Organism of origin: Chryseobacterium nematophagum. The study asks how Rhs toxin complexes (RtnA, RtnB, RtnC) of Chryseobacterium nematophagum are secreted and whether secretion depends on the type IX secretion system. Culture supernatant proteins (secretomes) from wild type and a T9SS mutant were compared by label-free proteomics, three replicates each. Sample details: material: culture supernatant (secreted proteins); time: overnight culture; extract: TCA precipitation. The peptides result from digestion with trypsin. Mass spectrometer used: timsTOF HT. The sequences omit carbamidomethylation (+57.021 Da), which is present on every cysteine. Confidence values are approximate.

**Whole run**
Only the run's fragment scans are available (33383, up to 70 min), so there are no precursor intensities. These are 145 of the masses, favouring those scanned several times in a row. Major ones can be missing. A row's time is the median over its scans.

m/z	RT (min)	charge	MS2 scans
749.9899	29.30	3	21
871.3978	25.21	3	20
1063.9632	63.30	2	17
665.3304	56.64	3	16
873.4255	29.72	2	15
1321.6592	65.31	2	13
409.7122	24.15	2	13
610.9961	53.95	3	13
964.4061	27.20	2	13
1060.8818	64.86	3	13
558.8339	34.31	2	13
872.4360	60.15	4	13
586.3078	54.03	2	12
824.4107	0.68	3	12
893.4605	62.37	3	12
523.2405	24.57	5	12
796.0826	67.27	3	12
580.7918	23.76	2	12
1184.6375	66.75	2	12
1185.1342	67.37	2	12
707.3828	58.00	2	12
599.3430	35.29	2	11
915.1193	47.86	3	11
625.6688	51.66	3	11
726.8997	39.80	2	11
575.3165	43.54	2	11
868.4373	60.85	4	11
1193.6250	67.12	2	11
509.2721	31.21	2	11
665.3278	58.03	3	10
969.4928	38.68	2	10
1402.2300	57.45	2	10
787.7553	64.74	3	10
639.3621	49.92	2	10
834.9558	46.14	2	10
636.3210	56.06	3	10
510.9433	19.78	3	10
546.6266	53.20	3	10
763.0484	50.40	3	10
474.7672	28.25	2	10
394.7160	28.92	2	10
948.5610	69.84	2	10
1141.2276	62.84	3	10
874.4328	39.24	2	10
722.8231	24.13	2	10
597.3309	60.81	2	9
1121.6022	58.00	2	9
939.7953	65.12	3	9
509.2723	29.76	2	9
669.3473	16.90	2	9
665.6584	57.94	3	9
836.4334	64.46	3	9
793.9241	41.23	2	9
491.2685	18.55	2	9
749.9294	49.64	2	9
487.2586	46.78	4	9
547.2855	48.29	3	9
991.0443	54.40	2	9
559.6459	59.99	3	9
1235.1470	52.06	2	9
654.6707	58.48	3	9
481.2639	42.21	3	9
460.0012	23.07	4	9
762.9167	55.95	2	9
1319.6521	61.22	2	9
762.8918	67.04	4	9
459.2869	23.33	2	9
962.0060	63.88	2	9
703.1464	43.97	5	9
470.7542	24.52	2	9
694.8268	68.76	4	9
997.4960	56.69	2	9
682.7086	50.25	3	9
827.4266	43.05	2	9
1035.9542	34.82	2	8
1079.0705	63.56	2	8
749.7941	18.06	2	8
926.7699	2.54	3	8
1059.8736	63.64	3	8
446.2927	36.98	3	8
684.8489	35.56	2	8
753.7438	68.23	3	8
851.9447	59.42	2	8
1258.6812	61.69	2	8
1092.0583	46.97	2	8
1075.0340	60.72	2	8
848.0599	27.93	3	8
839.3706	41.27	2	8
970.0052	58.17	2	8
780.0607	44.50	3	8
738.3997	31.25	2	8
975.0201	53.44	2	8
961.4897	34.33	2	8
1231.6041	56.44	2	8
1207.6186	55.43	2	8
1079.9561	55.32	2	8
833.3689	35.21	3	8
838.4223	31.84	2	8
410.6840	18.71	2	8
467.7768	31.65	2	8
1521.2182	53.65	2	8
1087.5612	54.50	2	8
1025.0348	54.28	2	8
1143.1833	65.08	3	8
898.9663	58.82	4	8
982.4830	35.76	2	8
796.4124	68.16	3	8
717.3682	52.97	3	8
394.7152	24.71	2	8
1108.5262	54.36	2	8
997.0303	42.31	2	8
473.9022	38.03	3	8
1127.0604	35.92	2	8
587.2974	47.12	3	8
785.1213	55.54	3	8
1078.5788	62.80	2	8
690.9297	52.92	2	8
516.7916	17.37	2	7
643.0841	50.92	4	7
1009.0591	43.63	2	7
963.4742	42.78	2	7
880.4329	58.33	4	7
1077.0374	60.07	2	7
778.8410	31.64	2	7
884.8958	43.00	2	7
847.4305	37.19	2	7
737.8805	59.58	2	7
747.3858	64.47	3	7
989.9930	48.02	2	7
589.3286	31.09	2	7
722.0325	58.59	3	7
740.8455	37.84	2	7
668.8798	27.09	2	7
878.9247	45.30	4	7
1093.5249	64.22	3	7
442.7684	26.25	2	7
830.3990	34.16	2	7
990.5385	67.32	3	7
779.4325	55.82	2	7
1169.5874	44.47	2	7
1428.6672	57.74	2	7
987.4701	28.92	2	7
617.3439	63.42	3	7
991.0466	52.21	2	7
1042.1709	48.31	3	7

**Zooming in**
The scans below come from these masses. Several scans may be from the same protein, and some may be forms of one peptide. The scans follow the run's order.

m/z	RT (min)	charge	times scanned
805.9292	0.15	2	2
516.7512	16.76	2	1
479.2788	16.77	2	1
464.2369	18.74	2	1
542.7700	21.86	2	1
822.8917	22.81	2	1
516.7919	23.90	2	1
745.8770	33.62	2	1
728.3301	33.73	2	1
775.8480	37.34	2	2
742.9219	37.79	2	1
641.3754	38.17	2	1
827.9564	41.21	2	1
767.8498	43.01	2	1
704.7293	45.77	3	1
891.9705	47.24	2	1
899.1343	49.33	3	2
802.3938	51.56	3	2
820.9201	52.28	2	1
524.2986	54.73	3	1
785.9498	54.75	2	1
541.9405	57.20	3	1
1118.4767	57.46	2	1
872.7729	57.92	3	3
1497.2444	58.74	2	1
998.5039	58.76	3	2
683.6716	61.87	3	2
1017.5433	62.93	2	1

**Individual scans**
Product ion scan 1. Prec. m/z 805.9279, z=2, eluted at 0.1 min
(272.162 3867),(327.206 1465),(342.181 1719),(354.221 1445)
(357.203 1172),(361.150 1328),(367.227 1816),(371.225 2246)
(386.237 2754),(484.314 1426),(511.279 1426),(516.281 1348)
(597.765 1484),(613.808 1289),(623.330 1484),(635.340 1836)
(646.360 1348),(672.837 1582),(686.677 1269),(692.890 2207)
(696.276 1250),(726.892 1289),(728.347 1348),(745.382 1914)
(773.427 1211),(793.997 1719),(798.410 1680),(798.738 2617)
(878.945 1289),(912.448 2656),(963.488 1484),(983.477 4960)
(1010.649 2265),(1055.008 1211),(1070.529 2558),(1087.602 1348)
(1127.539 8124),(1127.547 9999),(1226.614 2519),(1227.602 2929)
Possible identities:
  SALIVGSAMASFTVEK	0.99
What each peak is:
623.330	y5
912.448	y8
983.477	y9
1070.529	y10
1127.539	y11
1226.614	y12
613.808	y12^2
726.892	y14^2
272.162	b3
484.314	b5
367.227	b4-H2O

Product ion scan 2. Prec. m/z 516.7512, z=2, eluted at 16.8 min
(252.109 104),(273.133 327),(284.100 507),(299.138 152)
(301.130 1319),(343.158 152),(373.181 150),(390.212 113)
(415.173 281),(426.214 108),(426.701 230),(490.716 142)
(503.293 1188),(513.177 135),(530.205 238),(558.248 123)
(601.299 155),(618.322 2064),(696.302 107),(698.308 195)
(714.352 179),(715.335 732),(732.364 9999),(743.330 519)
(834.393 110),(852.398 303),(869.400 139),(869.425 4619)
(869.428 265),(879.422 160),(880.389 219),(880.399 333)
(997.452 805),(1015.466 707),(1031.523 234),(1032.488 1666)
Possible identities:
  YHNDLNTR	0.99
What each peak is:
390.212	y3
503.293	y4
618.322	y5
732.364	y6
869.425	y7
301.130	b2
415.173	b3
530.205	b4
373.181	y3-NH3
601.299	y5-NH3
714.352	y6-H2O
715.335	y6-NH3
852.398	y7-NH3
426.214	y7-H2O^2
426.701	y7-NH3^2
513.177	b4-NH3
273.133	a2
1032.488	p
252.109	internal HN

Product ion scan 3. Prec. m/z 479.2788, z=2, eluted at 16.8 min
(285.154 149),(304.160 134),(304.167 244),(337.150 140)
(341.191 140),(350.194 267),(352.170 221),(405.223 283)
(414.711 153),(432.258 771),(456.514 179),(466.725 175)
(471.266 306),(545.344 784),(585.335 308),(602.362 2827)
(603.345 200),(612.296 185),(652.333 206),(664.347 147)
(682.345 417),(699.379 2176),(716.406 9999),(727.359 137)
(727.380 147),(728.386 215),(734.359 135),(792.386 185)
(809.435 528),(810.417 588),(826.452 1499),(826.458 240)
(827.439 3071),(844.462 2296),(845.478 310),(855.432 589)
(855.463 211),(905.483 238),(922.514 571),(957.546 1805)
Possible identities:
  LQNGLKER	0.99
What each peak is:
304.160	y2
432.258	y3
545.344	y4
602.362	y5
716.406	y6
844.462	y7
585.335	y5-NH3
699.379	y6-NH3
350.194	y6-NH3^2
826.452	y7-H2O
827.439	y7-NH3
957.546	p
285.154	internal NGL

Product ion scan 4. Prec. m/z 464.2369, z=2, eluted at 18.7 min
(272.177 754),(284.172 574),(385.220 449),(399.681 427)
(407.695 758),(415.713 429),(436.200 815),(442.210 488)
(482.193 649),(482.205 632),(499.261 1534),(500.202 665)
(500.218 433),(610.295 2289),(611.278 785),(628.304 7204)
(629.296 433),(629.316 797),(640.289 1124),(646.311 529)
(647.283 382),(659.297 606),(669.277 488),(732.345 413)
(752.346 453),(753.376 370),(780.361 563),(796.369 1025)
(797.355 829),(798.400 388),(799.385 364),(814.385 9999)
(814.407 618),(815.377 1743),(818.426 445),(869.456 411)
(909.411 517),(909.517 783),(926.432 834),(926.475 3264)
Possible identities:
  LWENTHK	0.99
What each peak is:
284.172	y2
385.220	y3
499.261	y4
628.304	y5
814.385	y6
407.695	y6^2
610.295	y5-H2O
611.278	y5-NH3
796.369	y6-H2O
797.355	y6-NH3
272.177	a2

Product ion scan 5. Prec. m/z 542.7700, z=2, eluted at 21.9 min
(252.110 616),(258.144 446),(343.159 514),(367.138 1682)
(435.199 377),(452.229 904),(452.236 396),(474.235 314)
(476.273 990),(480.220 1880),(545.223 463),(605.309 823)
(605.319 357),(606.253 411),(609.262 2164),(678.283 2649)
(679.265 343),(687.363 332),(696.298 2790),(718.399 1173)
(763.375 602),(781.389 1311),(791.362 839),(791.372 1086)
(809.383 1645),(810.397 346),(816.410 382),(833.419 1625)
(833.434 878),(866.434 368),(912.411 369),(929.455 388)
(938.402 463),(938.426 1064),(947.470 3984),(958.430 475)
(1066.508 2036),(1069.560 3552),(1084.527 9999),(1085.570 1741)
Possible identities:
  HNDIESLEK	0.99
What each peak is:
476.273	y4
605.309	y5
718.399	y6
833.419	y7
947.470	y8
474.235	y8^2
252.110	b2
367.138	b3
480.220	b4
609.262	b5
696.298	b6
809.383	b7
938.426	b8
258.144	y2-H2O
816.410	y7-NH3
929.455	y8-H2O
678.283	b6-H2O
679.265	b6-NH3
791.372	b7-H2O
452.229	a4
781.389	a7
1084.527	p
343.159	internal NDI

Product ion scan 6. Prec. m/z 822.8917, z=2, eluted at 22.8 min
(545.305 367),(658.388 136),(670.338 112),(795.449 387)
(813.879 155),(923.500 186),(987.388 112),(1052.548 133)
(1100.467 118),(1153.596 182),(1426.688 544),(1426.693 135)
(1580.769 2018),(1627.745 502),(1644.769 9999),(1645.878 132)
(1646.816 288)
Possible identities:
  AM(+15.99)SGETEQHLQLER	0.90
What each peak is:
545.305	y4
658.388	y5
795.449	y6
923.500	y7
1052.548	y8
1153.596	y9
670.338	y11^2
1426.693	y12
987.388	b9
1100.467	b10
813.879	p-H2O^2
1644.769	p

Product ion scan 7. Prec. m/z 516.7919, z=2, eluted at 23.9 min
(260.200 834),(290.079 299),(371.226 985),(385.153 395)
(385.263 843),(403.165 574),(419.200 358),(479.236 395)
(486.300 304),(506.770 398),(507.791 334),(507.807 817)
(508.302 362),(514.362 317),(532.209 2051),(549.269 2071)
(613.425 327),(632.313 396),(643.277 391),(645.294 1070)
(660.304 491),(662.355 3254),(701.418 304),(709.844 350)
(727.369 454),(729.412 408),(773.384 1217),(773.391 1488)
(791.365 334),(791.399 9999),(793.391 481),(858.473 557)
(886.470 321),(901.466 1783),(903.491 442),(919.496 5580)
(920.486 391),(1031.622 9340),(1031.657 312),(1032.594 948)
Possible identities:
  LKEICELK	0.99
What each peak is:
260.200	y2
549.269	y4
662.355	y5
791.399	y6
919.496	y7
371.226	b3
773.384	b6
886.470	b7
901.466	y7-H2O
858.473	a7
507.791	p-H2O^2
290.079	internal CE
385.153	internal EIC-H2O
403.165	internal EIC
532.209	internal EICE

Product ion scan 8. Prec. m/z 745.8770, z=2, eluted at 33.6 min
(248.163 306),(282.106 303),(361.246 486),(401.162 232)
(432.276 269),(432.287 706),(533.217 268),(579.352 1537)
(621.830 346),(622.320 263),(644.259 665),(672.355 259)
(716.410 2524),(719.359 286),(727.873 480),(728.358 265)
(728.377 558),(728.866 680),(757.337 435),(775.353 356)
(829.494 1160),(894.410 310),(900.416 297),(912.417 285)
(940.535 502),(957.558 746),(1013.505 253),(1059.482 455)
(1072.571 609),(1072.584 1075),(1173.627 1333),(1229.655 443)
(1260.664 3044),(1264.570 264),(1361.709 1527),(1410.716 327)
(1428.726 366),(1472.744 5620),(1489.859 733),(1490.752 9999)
Possible identities:
  ETSTDQIHFALTK	0.99
What each peak is:
248.163	y2
361.246	y3
432.287	y4
579.352	y5
716.410	y6
829.494	y7
957.558	y8
1072.584	y9
1173.627	y10
1260.664	y11
1361.709	y12
775.353	b7
912.417	b8
1059.482	b9
940.535	y8-NH3
621.830	y11-H2O^2
622.320	y11-NH3^2
672.355	y12-H2O^2
401.162	b4-H2O
644.259	b6-H2O
757.337	b7-H2O
894.410	b8-H2O
1490.752	p

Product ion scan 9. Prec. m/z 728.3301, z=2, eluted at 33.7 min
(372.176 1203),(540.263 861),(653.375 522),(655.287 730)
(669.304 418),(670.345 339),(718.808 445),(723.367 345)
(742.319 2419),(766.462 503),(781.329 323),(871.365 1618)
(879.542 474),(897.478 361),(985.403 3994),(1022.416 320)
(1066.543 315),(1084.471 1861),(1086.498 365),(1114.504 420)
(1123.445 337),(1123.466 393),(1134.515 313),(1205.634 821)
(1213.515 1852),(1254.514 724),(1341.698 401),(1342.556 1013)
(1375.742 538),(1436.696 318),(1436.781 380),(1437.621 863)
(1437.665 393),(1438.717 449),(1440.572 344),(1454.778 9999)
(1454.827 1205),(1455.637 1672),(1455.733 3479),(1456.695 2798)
Possible identities:
  IEEVNESDMFSR	0.99
What each peak is:
540.263	y4
655.287	y5
742.319	y6
871.365	y7
985.403	y8
1084.471	y9
1213.515	y10
1342.556	y11
372.176	b3
1455.637	p

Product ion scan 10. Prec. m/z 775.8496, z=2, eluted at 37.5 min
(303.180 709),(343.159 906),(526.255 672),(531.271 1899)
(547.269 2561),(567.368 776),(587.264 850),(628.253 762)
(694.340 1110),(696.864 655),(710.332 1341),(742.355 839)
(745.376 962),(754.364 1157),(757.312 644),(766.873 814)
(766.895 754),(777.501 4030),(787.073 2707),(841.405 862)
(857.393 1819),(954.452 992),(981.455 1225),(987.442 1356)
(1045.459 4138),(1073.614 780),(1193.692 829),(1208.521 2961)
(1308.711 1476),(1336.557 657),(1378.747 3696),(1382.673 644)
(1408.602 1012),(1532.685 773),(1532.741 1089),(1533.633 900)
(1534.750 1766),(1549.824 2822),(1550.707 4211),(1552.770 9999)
Possible identities:
  AAAEYGMFYPM(+15.99)GAR	0.75
  AAAEYGM(+15.99)FYPMGAR	0.20
The doubt is over which residue is modified.
What each peak is (first sequence):
303.180	y3
547.269	y5
710.332	y6
857.393	y7
1045.459	y9
1208.521	y10
1408.602	y12
343.159	b4
981.455	y9-CH4SO

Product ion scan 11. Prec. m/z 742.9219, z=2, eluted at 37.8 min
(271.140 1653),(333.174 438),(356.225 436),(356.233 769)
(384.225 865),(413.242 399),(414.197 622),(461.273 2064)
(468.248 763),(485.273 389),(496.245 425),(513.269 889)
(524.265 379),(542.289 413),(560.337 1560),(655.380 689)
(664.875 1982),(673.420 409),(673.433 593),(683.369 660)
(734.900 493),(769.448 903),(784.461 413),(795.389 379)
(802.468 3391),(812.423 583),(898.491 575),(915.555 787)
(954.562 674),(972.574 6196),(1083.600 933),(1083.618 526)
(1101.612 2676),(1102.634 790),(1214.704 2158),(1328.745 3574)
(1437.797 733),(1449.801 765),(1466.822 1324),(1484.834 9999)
Possible identities:
  GVNIEGIEIVKEGK	0.99
What each peak is:
333.174	y3
461.273	y4
560.337	y5
673.420	y6
802.468	y7
915.555	y8
972.574	y9
1101.612	y10
1214.704	y11
1328.745	y12
664.875	y12^2
271.140	b3
384.225	b4
513.269	b5
683.369	b7
812.423	b8
784.461	y7-H2O
954.562	y9-H2O
1083.600	y10-H2O
496.245	b5-NH3
795.389	b8-NH3
485.273	a5
655.380	a7
1484.834	p
413.242	internal IEGI
414.197	internal NIEG

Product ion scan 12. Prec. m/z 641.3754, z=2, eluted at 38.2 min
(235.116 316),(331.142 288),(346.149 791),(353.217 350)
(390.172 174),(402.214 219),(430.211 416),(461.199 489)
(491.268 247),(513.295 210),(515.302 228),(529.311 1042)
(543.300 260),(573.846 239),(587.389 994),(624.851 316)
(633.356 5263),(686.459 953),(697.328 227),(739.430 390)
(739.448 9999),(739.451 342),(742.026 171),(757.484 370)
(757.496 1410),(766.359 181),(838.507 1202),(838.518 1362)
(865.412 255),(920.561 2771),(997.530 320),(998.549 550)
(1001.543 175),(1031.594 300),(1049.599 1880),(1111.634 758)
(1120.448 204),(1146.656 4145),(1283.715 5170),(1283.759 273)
Possible identities:
  GLICVPLPEKR	0.99
What each peak is:
529.311	y4
739.448	y6
838.518	y7
998.549	y8
1111.634	y9
543.300	b5
491.268	y8-NH3^2
515.302	a5
Looks chimeric with: HPEYAVSVLLR, charge 2, m/z 642.36; its peaks: y5 587.389, y6 686.459, b6 697.328, y7 757.496, y8 920.561, y9 1049.599, y10 1146.656

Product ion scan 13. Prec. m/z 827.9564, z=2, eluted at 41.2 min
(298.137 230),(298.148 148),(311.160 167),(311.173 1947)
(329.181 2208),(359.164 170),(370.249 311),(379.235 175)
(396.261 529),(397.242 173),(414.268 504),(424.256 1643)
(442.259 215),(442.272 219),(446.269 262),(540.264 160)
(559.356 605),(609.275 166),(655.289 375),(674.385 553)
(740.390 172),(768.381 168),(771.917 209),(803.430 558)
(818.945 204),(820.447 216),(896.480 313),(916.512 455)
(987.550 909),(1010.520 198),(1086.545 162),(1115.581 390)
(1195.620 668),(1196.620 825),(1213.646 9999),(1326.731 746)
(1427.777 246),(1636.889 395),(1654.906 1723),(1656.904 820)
Possible identities:
  LNTIPEAIEDLKNGK	0.99
What each peak is:
446.269	y4
559.356	y5
674.385	y6
803.430	y7
916.512	y8
987.550	y9
1213.646	y11
1326.731	y12
1427.777	y13
329.181	b3
442.272	b4
1196.620	y11-NH3
311.173	b3-H2O
424.256	b4-H2O
818.945	p-H2O^2
1654.906	p

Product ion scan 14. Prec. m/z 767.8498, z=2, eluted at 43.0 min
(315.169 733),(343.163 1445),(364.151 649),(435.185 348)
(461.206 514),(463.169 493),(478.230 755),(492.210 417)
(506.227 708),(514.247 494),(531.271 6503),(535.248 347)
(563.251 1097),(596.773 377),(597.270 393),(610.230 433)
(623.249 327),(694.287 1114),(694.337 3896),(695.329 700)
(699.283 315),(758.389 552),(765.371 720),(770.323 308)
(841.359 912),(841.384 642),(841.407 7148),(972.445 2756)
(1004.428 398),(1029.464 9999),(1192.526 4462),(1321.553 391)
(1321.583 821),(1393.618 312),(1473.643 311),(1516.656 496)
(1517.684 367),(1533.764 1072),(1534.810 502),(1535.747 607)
Possible identities:
  AAAEYGMFYPMGAR	0.99
What each peak is:
531.271	y5
694.337	y6
841.407	y7
972.445	y8
1029.464	y9
1192.526	y10
596.773	y10^2
1321.583	y11
343.163	b4
506.227	b5
563.251	b6
694.287	b7
841.359	b8
1004.428	b9
514.247	y5-NH3
315.169	a4
478.230	a5
364.151	internal AEY
597.270	y10^2+i

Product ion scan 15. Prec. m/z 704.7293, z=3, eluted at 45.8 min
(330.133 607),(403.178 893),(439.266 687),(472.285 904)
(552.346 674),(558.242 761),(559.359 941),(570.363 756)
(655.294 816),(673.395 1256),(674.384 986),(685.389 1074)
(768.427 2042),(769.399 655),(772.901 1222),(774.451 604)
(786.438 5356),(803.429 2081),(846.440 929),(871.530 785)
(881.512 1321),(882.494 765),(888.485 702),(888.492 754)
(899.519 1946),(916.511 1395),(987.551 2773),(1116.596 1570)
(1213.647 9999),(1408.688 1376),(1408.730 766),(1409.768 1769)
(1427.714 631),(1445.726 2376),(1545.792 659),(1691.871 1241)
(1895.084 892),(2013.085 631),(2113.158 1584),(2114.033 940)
Compared with scan 13, this peptide measures about 457.27 Da heavier. The peaks in common include that scan's y5, y6, y7, y8, y9 and y11. Shifted by that mass: that scan's b3 to 786.438 (b7 here).
Possible identities:
  SEIKLNTIPEAIEDLKNGK	0.99
What each peak is:
559.359	y5
674.384	y6
803.429	y7
916.511	y8
987.551	y9
1116.596	y10
1213.647	y11
685.389	b6
786.438	b7
899.519	b8
1409.768	y13-H2O
768.427	b7-H2O
881.512	b8-H2O
882.494	b8-NH3
871.530	a8
655.294	internal PEAIED

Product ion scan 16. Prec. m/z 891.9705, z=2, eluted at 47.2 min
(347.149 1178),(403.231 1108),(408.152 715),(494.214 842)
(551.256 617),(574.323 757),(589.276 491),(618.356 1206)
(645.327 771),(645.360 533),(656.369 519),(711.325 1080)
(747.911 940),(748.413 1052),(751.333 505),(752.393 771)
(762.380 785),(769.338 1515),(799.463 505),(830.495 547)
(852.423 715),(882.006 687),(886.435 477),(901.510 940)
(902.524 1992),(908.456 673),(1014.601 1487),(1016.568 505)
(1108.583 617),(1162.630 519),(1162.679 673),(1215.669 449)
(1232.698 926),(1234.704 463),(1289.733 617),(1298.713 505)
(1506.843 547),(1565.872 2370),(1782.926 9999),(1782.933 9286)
Possible identities:
  SMAGFGAFIAGDKEIIR	0.90
What each peak is:
901.510	y8
1014.601	y9
1232.698	y11
1289.733	y12
645.360	y12^2
494.214	b5
769.338	b8
1215.669	y11-NH3
751.333	b8-H2O
1782.933	p

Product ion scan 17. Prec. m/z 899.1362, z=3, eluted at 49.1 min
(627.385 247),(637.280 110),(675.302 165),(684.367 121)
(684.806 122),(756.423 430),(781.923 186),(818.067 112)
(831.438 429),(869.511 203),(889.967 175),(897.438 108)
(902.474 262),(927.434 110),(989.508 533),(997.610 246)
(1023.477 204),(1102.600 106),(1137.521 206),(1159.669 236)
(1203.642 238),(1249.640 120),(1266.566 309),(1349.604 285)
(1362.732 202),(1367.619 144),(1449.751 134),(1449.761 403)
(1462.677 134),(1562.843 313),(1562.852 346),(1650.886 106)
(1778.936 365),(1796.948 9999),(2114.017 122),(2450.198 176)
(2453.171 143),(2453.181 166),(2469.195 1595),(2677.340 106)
Possible identities:
  LIPTASHTDAEINETLSAFEAIHSK	0.90
What each peak is:
684.367	y6
831.438	y7
902.474	y8
989.508	y9
1102.600	y10
1203.642	y11
2469.195	y23
1249.640	b12

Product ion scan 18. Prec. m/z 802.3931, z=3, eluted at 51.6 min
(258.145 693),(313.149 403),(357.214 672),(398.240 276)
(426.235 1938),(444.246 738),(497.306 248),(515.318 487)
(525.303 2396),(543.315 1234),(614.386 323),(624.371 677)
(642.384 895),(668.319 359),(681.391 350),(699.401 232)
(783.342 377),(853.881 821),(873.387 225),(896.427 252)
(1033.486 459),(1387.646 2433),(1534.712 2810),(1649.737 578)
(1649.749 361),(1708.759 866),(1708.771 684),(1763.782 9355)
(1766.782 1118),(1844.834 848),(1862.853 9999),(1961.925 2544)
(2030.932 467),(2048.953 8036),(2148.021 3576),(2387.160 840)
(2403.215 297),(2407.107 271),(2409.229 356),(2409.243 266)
Possible identities:
  SGIVSVVGGDFPQEHLDMFTNR	0.99
What each peak is:
668.319	y5
783.342	y6
896.427	y7
1033.486	y8
1387.646	y11
1534.712	y12
1649.737	y13
853.881	y14^2
1763.782	y15
1862.853	y16
1961.925	y17
2048.953	y18
2148.021	y19
258.145	b3
357.214	b4
444.246	b5
543.315	b6
642.384	b7
699.401	b8
873.387	y15-H2O^2
1844.834	y16-H2O
2030.932	y18-H2O
426.235	b5-H2O
525.303	b6-H2O
624.371	b7-H2O
681.391	b8-H2O
515.318	a6
614.386	a7

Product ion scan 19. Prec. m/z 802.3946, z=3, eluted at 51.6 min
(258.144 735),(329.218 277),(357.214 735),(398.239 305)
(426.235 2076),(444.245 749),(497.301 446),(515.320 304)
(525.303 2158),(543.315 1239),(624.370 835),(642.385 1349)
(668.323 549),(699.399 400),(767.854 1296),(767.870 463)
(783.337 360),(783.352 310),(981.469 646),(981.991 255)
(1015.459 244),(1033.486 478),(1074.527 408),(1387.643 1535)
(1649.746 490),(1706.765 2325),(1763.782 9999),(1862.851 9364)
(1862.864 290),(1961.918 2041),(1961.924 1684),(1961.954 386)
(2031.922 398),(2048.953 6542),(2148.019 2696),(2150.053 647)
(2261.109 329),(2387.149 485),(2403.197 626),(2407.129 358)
The same precursor as scan 18 and at about the same time. The peaks in common include that scan's y8, y11, y13, y15, y16, y17, y18 and y19.
Possible identities:
  SGIVSVVGGDFPQEHLDMFTNR	0.99
What each peak is:
668.323	y5
783.352	y6
1033.486	y8
1387.643	y11
767.854	y12^2
1649.746	y13
1706.765	y14
1763.782	y15
1862.851	y16
1961.918	y17
981.469	y17^2
2048.953	y18
2148.019	y19
1074.527	y19^2
2261.109	y20
258.144	b3
357.214	b4
444.245	b5
543.315	b6
642.385	b7
699.399	b8
2031.922	y18-NH3
426.235	b5-H2O
525.303	b6-H2O
624.370	b7-H2O
329.218	a4
515.320	a6

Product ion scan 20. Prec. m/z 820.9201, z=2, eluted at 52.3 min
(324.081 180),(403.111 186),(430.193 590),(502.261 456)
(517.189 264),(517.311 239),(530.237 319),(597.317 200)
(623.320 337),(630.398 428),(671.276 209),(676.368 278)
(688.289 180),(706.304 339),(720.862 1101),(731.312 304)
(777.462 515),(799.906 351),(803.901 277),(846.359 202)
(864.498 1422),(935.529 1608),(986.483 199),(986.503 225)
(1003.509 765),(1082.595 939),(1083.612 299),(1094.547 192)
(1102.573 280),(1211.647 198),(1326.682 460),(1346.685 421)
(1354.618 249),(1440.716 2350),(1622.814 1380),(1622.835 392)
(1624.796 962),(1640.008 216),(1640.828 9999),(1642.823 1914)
Possible identities: no peptide assigned

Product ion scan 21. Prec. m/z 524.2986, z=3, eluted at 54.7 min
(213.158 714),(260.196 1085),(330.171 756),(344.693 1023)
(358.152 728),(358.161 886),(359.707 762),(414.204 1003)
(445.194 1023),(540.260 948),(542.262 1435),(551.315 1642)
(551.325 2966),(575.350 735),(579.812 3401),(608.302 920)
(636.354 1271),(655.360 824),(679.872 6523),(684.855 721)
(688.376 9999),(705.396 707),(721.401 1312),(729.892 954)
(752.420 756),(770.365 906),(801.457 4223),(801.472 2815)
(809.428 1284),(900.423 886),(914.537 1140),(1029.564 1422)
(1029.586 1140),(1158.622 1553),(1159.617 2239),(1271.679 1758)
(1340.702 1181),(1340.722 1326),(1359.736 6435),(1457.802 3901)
Possible identities:
  IVSIEDLIHYQLK	0.99
What each peak is:
260.196	y2
551.315	y4
688.376	y5
344.693	y5^2
801.457	y6
914.537	y7
1029.564	y8
1158.622	y9
579.812	y9^2
1271.679	y10
636.354	y10^2
679.872	y11^2
1457.802	y12
213.158	b2
1340.722	y11-H2O
752.420	b7-H2O
358.161	internal IED
445.194	internal SIED

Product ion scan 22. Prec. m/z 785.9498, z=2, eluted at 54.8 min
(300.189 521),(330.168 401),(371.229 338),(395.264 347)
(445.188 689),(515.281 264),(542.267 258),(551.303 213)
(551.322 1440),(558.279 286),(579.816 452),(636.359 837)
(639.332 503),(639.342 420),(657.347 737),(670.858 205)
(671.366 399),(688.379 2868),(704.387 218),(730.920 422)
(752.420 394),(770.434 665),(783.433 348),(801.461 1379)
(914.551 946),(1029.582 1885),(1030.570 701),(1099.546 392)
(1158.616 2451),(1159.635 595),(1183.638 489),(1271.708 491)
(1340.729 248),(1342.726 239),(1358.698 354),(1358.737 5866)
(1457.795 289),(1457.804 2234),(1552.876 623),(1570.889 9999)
The same neutral mass as scan 21, in a different charge state and at about the same time. The peaks in common include scan 21's y5, y6, y7, y8, y9, y9^2, y10^2 and y12.
Possible identities:
  IVSIEDLIHYQLK	0.99
What each peak is:
551.322	y4
688.379	y5
801.461	y6
914.551	y7
1029.582	y8
515.281	y8^2
1158.616	y9
579.816	y9^2
1271.708	y10
636.359	y10^2
1358.737	y11
1457.804	y12
300.189	b3
657.347	b6
770.434	b7
1183.638	b10
371.229	y3-NH3
1340.729	y11-H2O
670.858	y11-H2O^2
671.366	y11-NH3^2
395.264	b4-H2O
639.332	b6-H2O
752.420	b7-H2O
704.387	b12-NH3^2
1570.889	p
330.168	internal SIE

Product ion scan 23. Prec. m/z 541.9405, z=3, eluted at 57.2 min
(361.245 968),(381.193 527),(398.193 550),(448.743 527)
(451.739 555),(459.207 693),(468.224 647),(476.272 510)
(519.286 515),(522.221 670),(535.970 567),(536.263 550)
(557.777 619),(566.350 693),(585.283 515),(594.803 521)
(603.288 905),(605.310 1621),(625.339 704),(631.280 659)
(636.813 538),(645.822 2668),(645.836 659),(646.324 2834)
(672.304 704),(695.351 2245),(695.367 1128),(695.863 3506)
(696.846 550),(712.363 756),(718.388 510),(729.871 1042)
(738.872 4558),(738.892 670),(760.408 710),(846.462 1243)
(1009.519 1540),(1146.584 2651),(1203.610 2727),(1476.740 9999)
Against scan 5, this peptide measures about 539.27 Da heavier. The peaks in common include scan 5's y4, y5 and y6.
Possible identities:
  FTYKHNDIESLEK	0.90
What each peak is:
476.272	y4
605.310	y5
718.388	y6
1476.740	y12
738.872	y12^2
729.871	y12-H2O^2
536.263	p-NH3^3
459.207	internal ESLE

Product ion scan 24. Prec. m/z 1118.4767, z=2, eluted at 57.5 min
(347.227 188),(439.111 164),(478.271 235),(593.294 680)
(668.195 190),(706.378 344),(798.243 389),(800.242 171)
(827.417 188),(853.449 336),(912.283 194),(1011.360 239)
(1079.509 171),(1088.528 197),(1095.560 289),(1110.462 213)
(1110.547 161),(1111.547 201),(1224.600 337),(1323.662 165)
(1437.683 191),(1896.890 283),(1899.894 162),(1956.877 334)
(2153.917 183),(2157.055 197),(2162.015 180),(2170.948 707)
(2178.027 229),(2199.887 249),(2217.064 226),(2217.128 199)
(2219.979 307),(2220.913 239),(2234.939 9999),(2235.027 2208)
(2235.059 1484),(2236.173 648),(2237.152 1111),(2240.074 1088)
Possible identities: no peptide assigned
Part of the spectrum fits: M(+15.99)MCNNMNVEQNFLDMISK, charge 2, m/z 1117.97; its peaks: y3 347.227, b3 439.111, y4 478.271, y5 593.294, y6 706.378, b6 798.243, y7 853.449, b7 912.283, y10 1224.600, y11 1323.662

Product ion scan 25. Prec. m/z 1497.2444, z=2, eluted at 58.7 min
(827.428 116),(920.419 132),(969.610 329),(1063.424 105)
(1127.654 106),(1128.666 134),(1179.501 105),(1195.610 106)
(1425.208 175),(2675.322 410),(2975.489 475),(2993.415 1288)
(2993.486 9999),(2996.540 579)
Possible identities:
  GFNIGDTNTCVTPVMMQGTPVEATLLVK	0.60
  other	0.40
What each peak is:
969.610	y9
1127.654	y11
1195.610	y22^2
2675.322	y25
920.419	b9
1179.501	b11
1063.424	b10-NH3
1128.666	y11+i

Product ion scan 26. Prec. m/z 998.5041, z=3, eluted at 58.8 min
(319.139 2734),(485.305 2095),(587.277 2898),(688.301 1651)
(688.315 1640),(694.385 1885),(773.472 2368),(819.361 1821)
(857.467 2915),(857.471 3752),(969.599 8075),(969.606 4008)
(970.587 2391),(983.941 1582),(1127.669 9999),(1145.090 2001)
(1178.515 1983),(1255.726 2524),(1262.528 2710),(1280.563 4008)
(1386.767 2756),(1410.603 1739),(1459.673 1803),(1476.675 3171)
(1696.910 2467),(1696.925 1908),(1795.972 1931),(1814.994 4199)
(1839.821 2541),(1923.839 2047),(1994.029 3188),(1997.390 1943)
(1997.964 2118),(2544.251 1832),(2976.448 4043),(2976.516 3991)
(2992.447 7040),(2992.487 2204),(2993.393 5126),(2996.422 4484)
Possible identities:
  GFNIGDTNTCVTPVMMQGTPVEATLLVK	0.90
What each peak is:
773.472	y7
969.599	y9
485.305	y9^2
1127.669	y11
1255.726	y12
1386.767	y13
857.467	y16^2
1814.994	y17
1145.090	y21^2
319.139	b3
819.361	b8
1280.563	b12
1476.675	b14
1923.839	b18
1696.910	y16-NH3
2544.251	y24-H2O
688.301	b7-NH3
1262.528	b12-H2O
1459.673	b14-NH3

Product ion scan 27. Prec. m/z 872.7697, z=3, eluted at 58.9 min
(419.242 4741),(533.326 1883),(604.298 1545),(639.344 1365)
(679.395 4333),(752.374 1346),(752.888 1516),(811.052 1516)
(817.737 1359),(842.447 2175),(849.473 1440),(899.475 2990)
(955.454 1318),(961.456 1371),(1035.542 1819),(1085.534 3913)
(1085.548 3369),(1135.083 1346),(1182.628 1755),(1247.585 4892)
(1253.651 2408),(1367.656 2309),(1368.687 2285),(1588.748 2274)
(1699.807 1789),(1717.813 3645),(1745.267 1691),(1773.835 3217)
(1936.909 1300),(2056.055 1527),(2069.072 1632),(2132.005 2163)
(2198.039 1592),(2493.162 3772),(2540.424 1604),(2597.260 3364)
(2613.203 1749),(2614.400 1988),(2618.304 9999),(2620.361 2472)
Possible identities:
  IKENPGPLGQ(+0.98)FADYGEGYFIFPR	0.95
What each peak is:
419.242	y3
679.395	y5
842.447	y6
899.475	y7
1085.548	y9
2132.005	y19
639.344	b6
849.473	b8
1035.542	b10
1182.628	b11
1253.651	b12
1368.687	b13
1588.748	b15
1717.813	b16
2198.039	b20
1699.807	b16-H2O

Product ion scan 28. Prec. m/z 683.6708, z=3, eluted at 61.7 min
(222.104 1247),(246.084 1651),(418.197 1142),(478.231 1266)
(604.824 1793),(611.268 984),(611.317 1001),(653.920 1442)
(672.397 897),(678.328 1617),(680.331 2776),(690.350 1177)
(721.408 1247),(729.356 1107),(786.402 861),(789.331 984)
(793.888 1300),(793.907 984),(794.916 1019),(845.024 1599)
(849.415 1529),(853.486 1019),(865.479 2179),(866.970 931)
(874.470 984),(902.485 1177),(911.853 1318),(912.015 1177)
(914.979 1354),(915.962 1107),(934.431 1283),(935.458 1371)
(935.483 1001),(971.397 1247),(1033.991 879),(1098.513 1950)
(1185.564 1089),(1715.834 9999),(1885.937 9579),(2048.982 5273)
Possible identities:
  YGIENLFLKEFDEEFR	0.90
What each peak is:
971.397	y7
680.331	y10^2
793.888	y12^2
1715.834	y13
1885.937	y15
690.350	b6
849.415	y13-H2O^2

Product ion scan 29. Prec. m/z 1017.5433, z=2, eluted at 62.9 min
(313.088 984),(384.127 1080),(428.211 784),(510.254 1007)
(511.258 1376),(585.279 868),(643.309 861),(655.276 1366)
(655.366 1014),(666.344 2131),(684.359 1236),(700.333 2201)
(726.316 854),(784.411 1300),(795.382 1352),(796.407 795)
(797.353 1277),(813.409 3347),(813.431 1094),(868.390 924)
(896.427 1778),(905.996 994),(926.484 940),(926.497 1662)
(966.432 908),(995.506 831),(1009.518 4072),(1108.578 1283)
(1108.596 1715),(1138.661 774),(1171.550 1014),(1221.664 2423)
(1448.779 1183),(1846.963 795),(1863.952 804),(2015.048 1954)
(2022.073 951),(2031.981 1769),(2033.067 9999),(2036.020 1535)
Possible identities:
  VAQETGGGILVITEGVFGMR	0.99
What each peak is:
510.254	y4
666.344	y6
795.382	y7
896.427	y8
1009.518	y9
1108.578	y10
1221.664	y11
1448.779	y14
1863.952	y18
428.211	b4
643.309	b7
700.333	b8
813.409	b9
926.497	b10
1138.661	b12
1846.963	y18-NH3
511.258	b5-H2O

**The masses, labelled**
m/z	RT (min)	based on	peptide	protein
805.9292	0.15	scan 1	SALIVGSAMASFTVEK	Sugar kinase (A0A3M7TIB9)
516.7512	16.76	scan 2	YHNDLNTR	Sugar kinase (A0A3M7TIB9)
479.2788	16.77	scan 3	LQNGLKER	Aminotransferase class I/II-fold pyridoxal phosphate-dependent enzyme (A0A3M7L8D9)
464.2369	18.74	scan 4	LWENTHK	Aminotransferase class I/II-fold pyridoxal phosphate-dependent enzyme (A0A3M7L8D9)
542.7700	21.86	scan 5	HNDIESLEK	Aminotransferase class I/II-fold pyridoxal phosphate-dependent enzyme (A0A3M7L8D9)
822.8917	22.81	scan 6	AM(+15.99)SGETEQHLQLER	Aminotransferase class I/II-fold pyridoxal phosphate-dependent enzyme (A0A3M7L8D9)
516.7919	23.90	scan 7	LKEICELK	Aminotransferase class I/II-fold pyridoxal phosphate-dependent enzyme (A0A3M7L8D9)
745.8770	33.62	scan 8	ETSTDQIHFALTK	ribB
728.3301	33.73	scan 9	IEEVNESDMFSR	Sugar kinase (A0A3M7TIB9)
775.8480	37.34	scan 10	AAAEYGMFYPM(+15.99)GAR (site uncertain)	Aminotransferase class I/II-fold pyridoxal phosphate-dependent enzyme (A0A3M7L8D9)
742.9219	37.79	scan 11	GVNIEGIEIVKEGK	Sugar kinase (A0A3M7TIB9)
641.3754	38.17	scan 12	GLICVPLPEKR	ribB
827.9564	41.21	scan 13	LNTIPEAIEDLKNGK	ribB
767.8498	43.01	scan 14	AAAEYGMFYPMGAR	Aminotransferase class I/II-fold pyridoxal phosphate-dependent enzyme (A0A3M7L8D9)
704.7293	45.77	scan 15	SEIKLNTIPEAIEDLKNGK	ribB
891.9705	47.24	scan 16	SMAGFGAFIAGDKEIIR	Aminotransferase class I/II-fold pyridoxal phosphate-dependent enzyme (A0A3M7L8D9)
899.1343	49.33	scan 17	LIPTASHTDAEINETLSAFEAIHSK	Aminotransferase class I/II-fold pyridoxal phosphate-dependent enzyme (A0A3M7L8D9)
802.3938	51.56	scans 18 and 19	SGIVSVVGGDFPQEHLDMFTNR	Sugar kinase (A0A3M7TIB9)
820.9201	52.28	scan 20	unknown	-
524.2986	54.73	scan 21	IVSIEDLIHYQLK	ribB
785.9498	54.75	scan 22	IVSIEDLIHYQLK	ribB
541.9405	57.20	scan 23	FTYKHNDIESLEK	Aminotransferase class I/II-fold pyridoxal phosphate-dependent enzyme (A0A3M7L8D9)
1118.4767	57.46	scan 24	unknown	-
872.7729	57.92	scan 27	IKENPGPLGQ(+0.98)FADYGEGYFIFPR	Aminotransferase class I/II-fold pyridoxal phosphate-dependent enzyme (A0A3M7L8D9)
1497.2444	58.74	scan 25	GFNIGDTNTCVTPVMMQGTPVEATLLVK (uncertain)	Aminotransferase class I/II-fold pyridoxal phosphate-dependent enzyme (A0A3M7L8D9), if the peptide is right
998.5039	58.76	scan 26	GFNIGDTNTCVTPVMMQGTPVEATLLVK	Aminotransferase class I/II-fold pyridoxal phosphate-dependent enzyme (A0A3M7L8D9)
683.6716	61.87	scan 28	YGIENLFLKEFDEEFR	Riboflavin biosynthesis protein (A0A3M7L6B6)
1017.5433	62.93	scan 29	VAQETGGGILVITEGVFGMR	Aminotransferase class I/II-fold pyridoxal phosphate-dependent enzyme (A0A3M7L8D9)

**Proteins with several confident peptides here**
- Scans 1, 2, 9, 11, 18 and 19: 5 peptides of Sugar kinase (D1631_14410, A0A3M7TIB9). These scans cover residues 43-78, 86-93, 260-275 and 281-292 of its 307 residues.
- Scans 3, 4, 5, 6, 7, 10, 14, 16, 17, 23, 26, 27 and 29: 12 peptides of Aminotransferase class I/II-fold pyridoxal phosphate-dependent enzyme (D1632_11585, A0A3M7L8D9). These scans cover residues 8-30, 70-97, 154-166, 174-193, 199-206, 251-267, 307-349 and 376-400 of its 424 residues. Scan 25 may belong here too.
- Scans 8, 12, 13, 15, 21 and 22: 5 peptides of 3,4-dihydroxy-2-butanone 4-phosphate synthase (ribB, A0A3M7TIF2). These scans cover residues 2-20, 57-67, 193-205 and 232-244 of its 373 residues.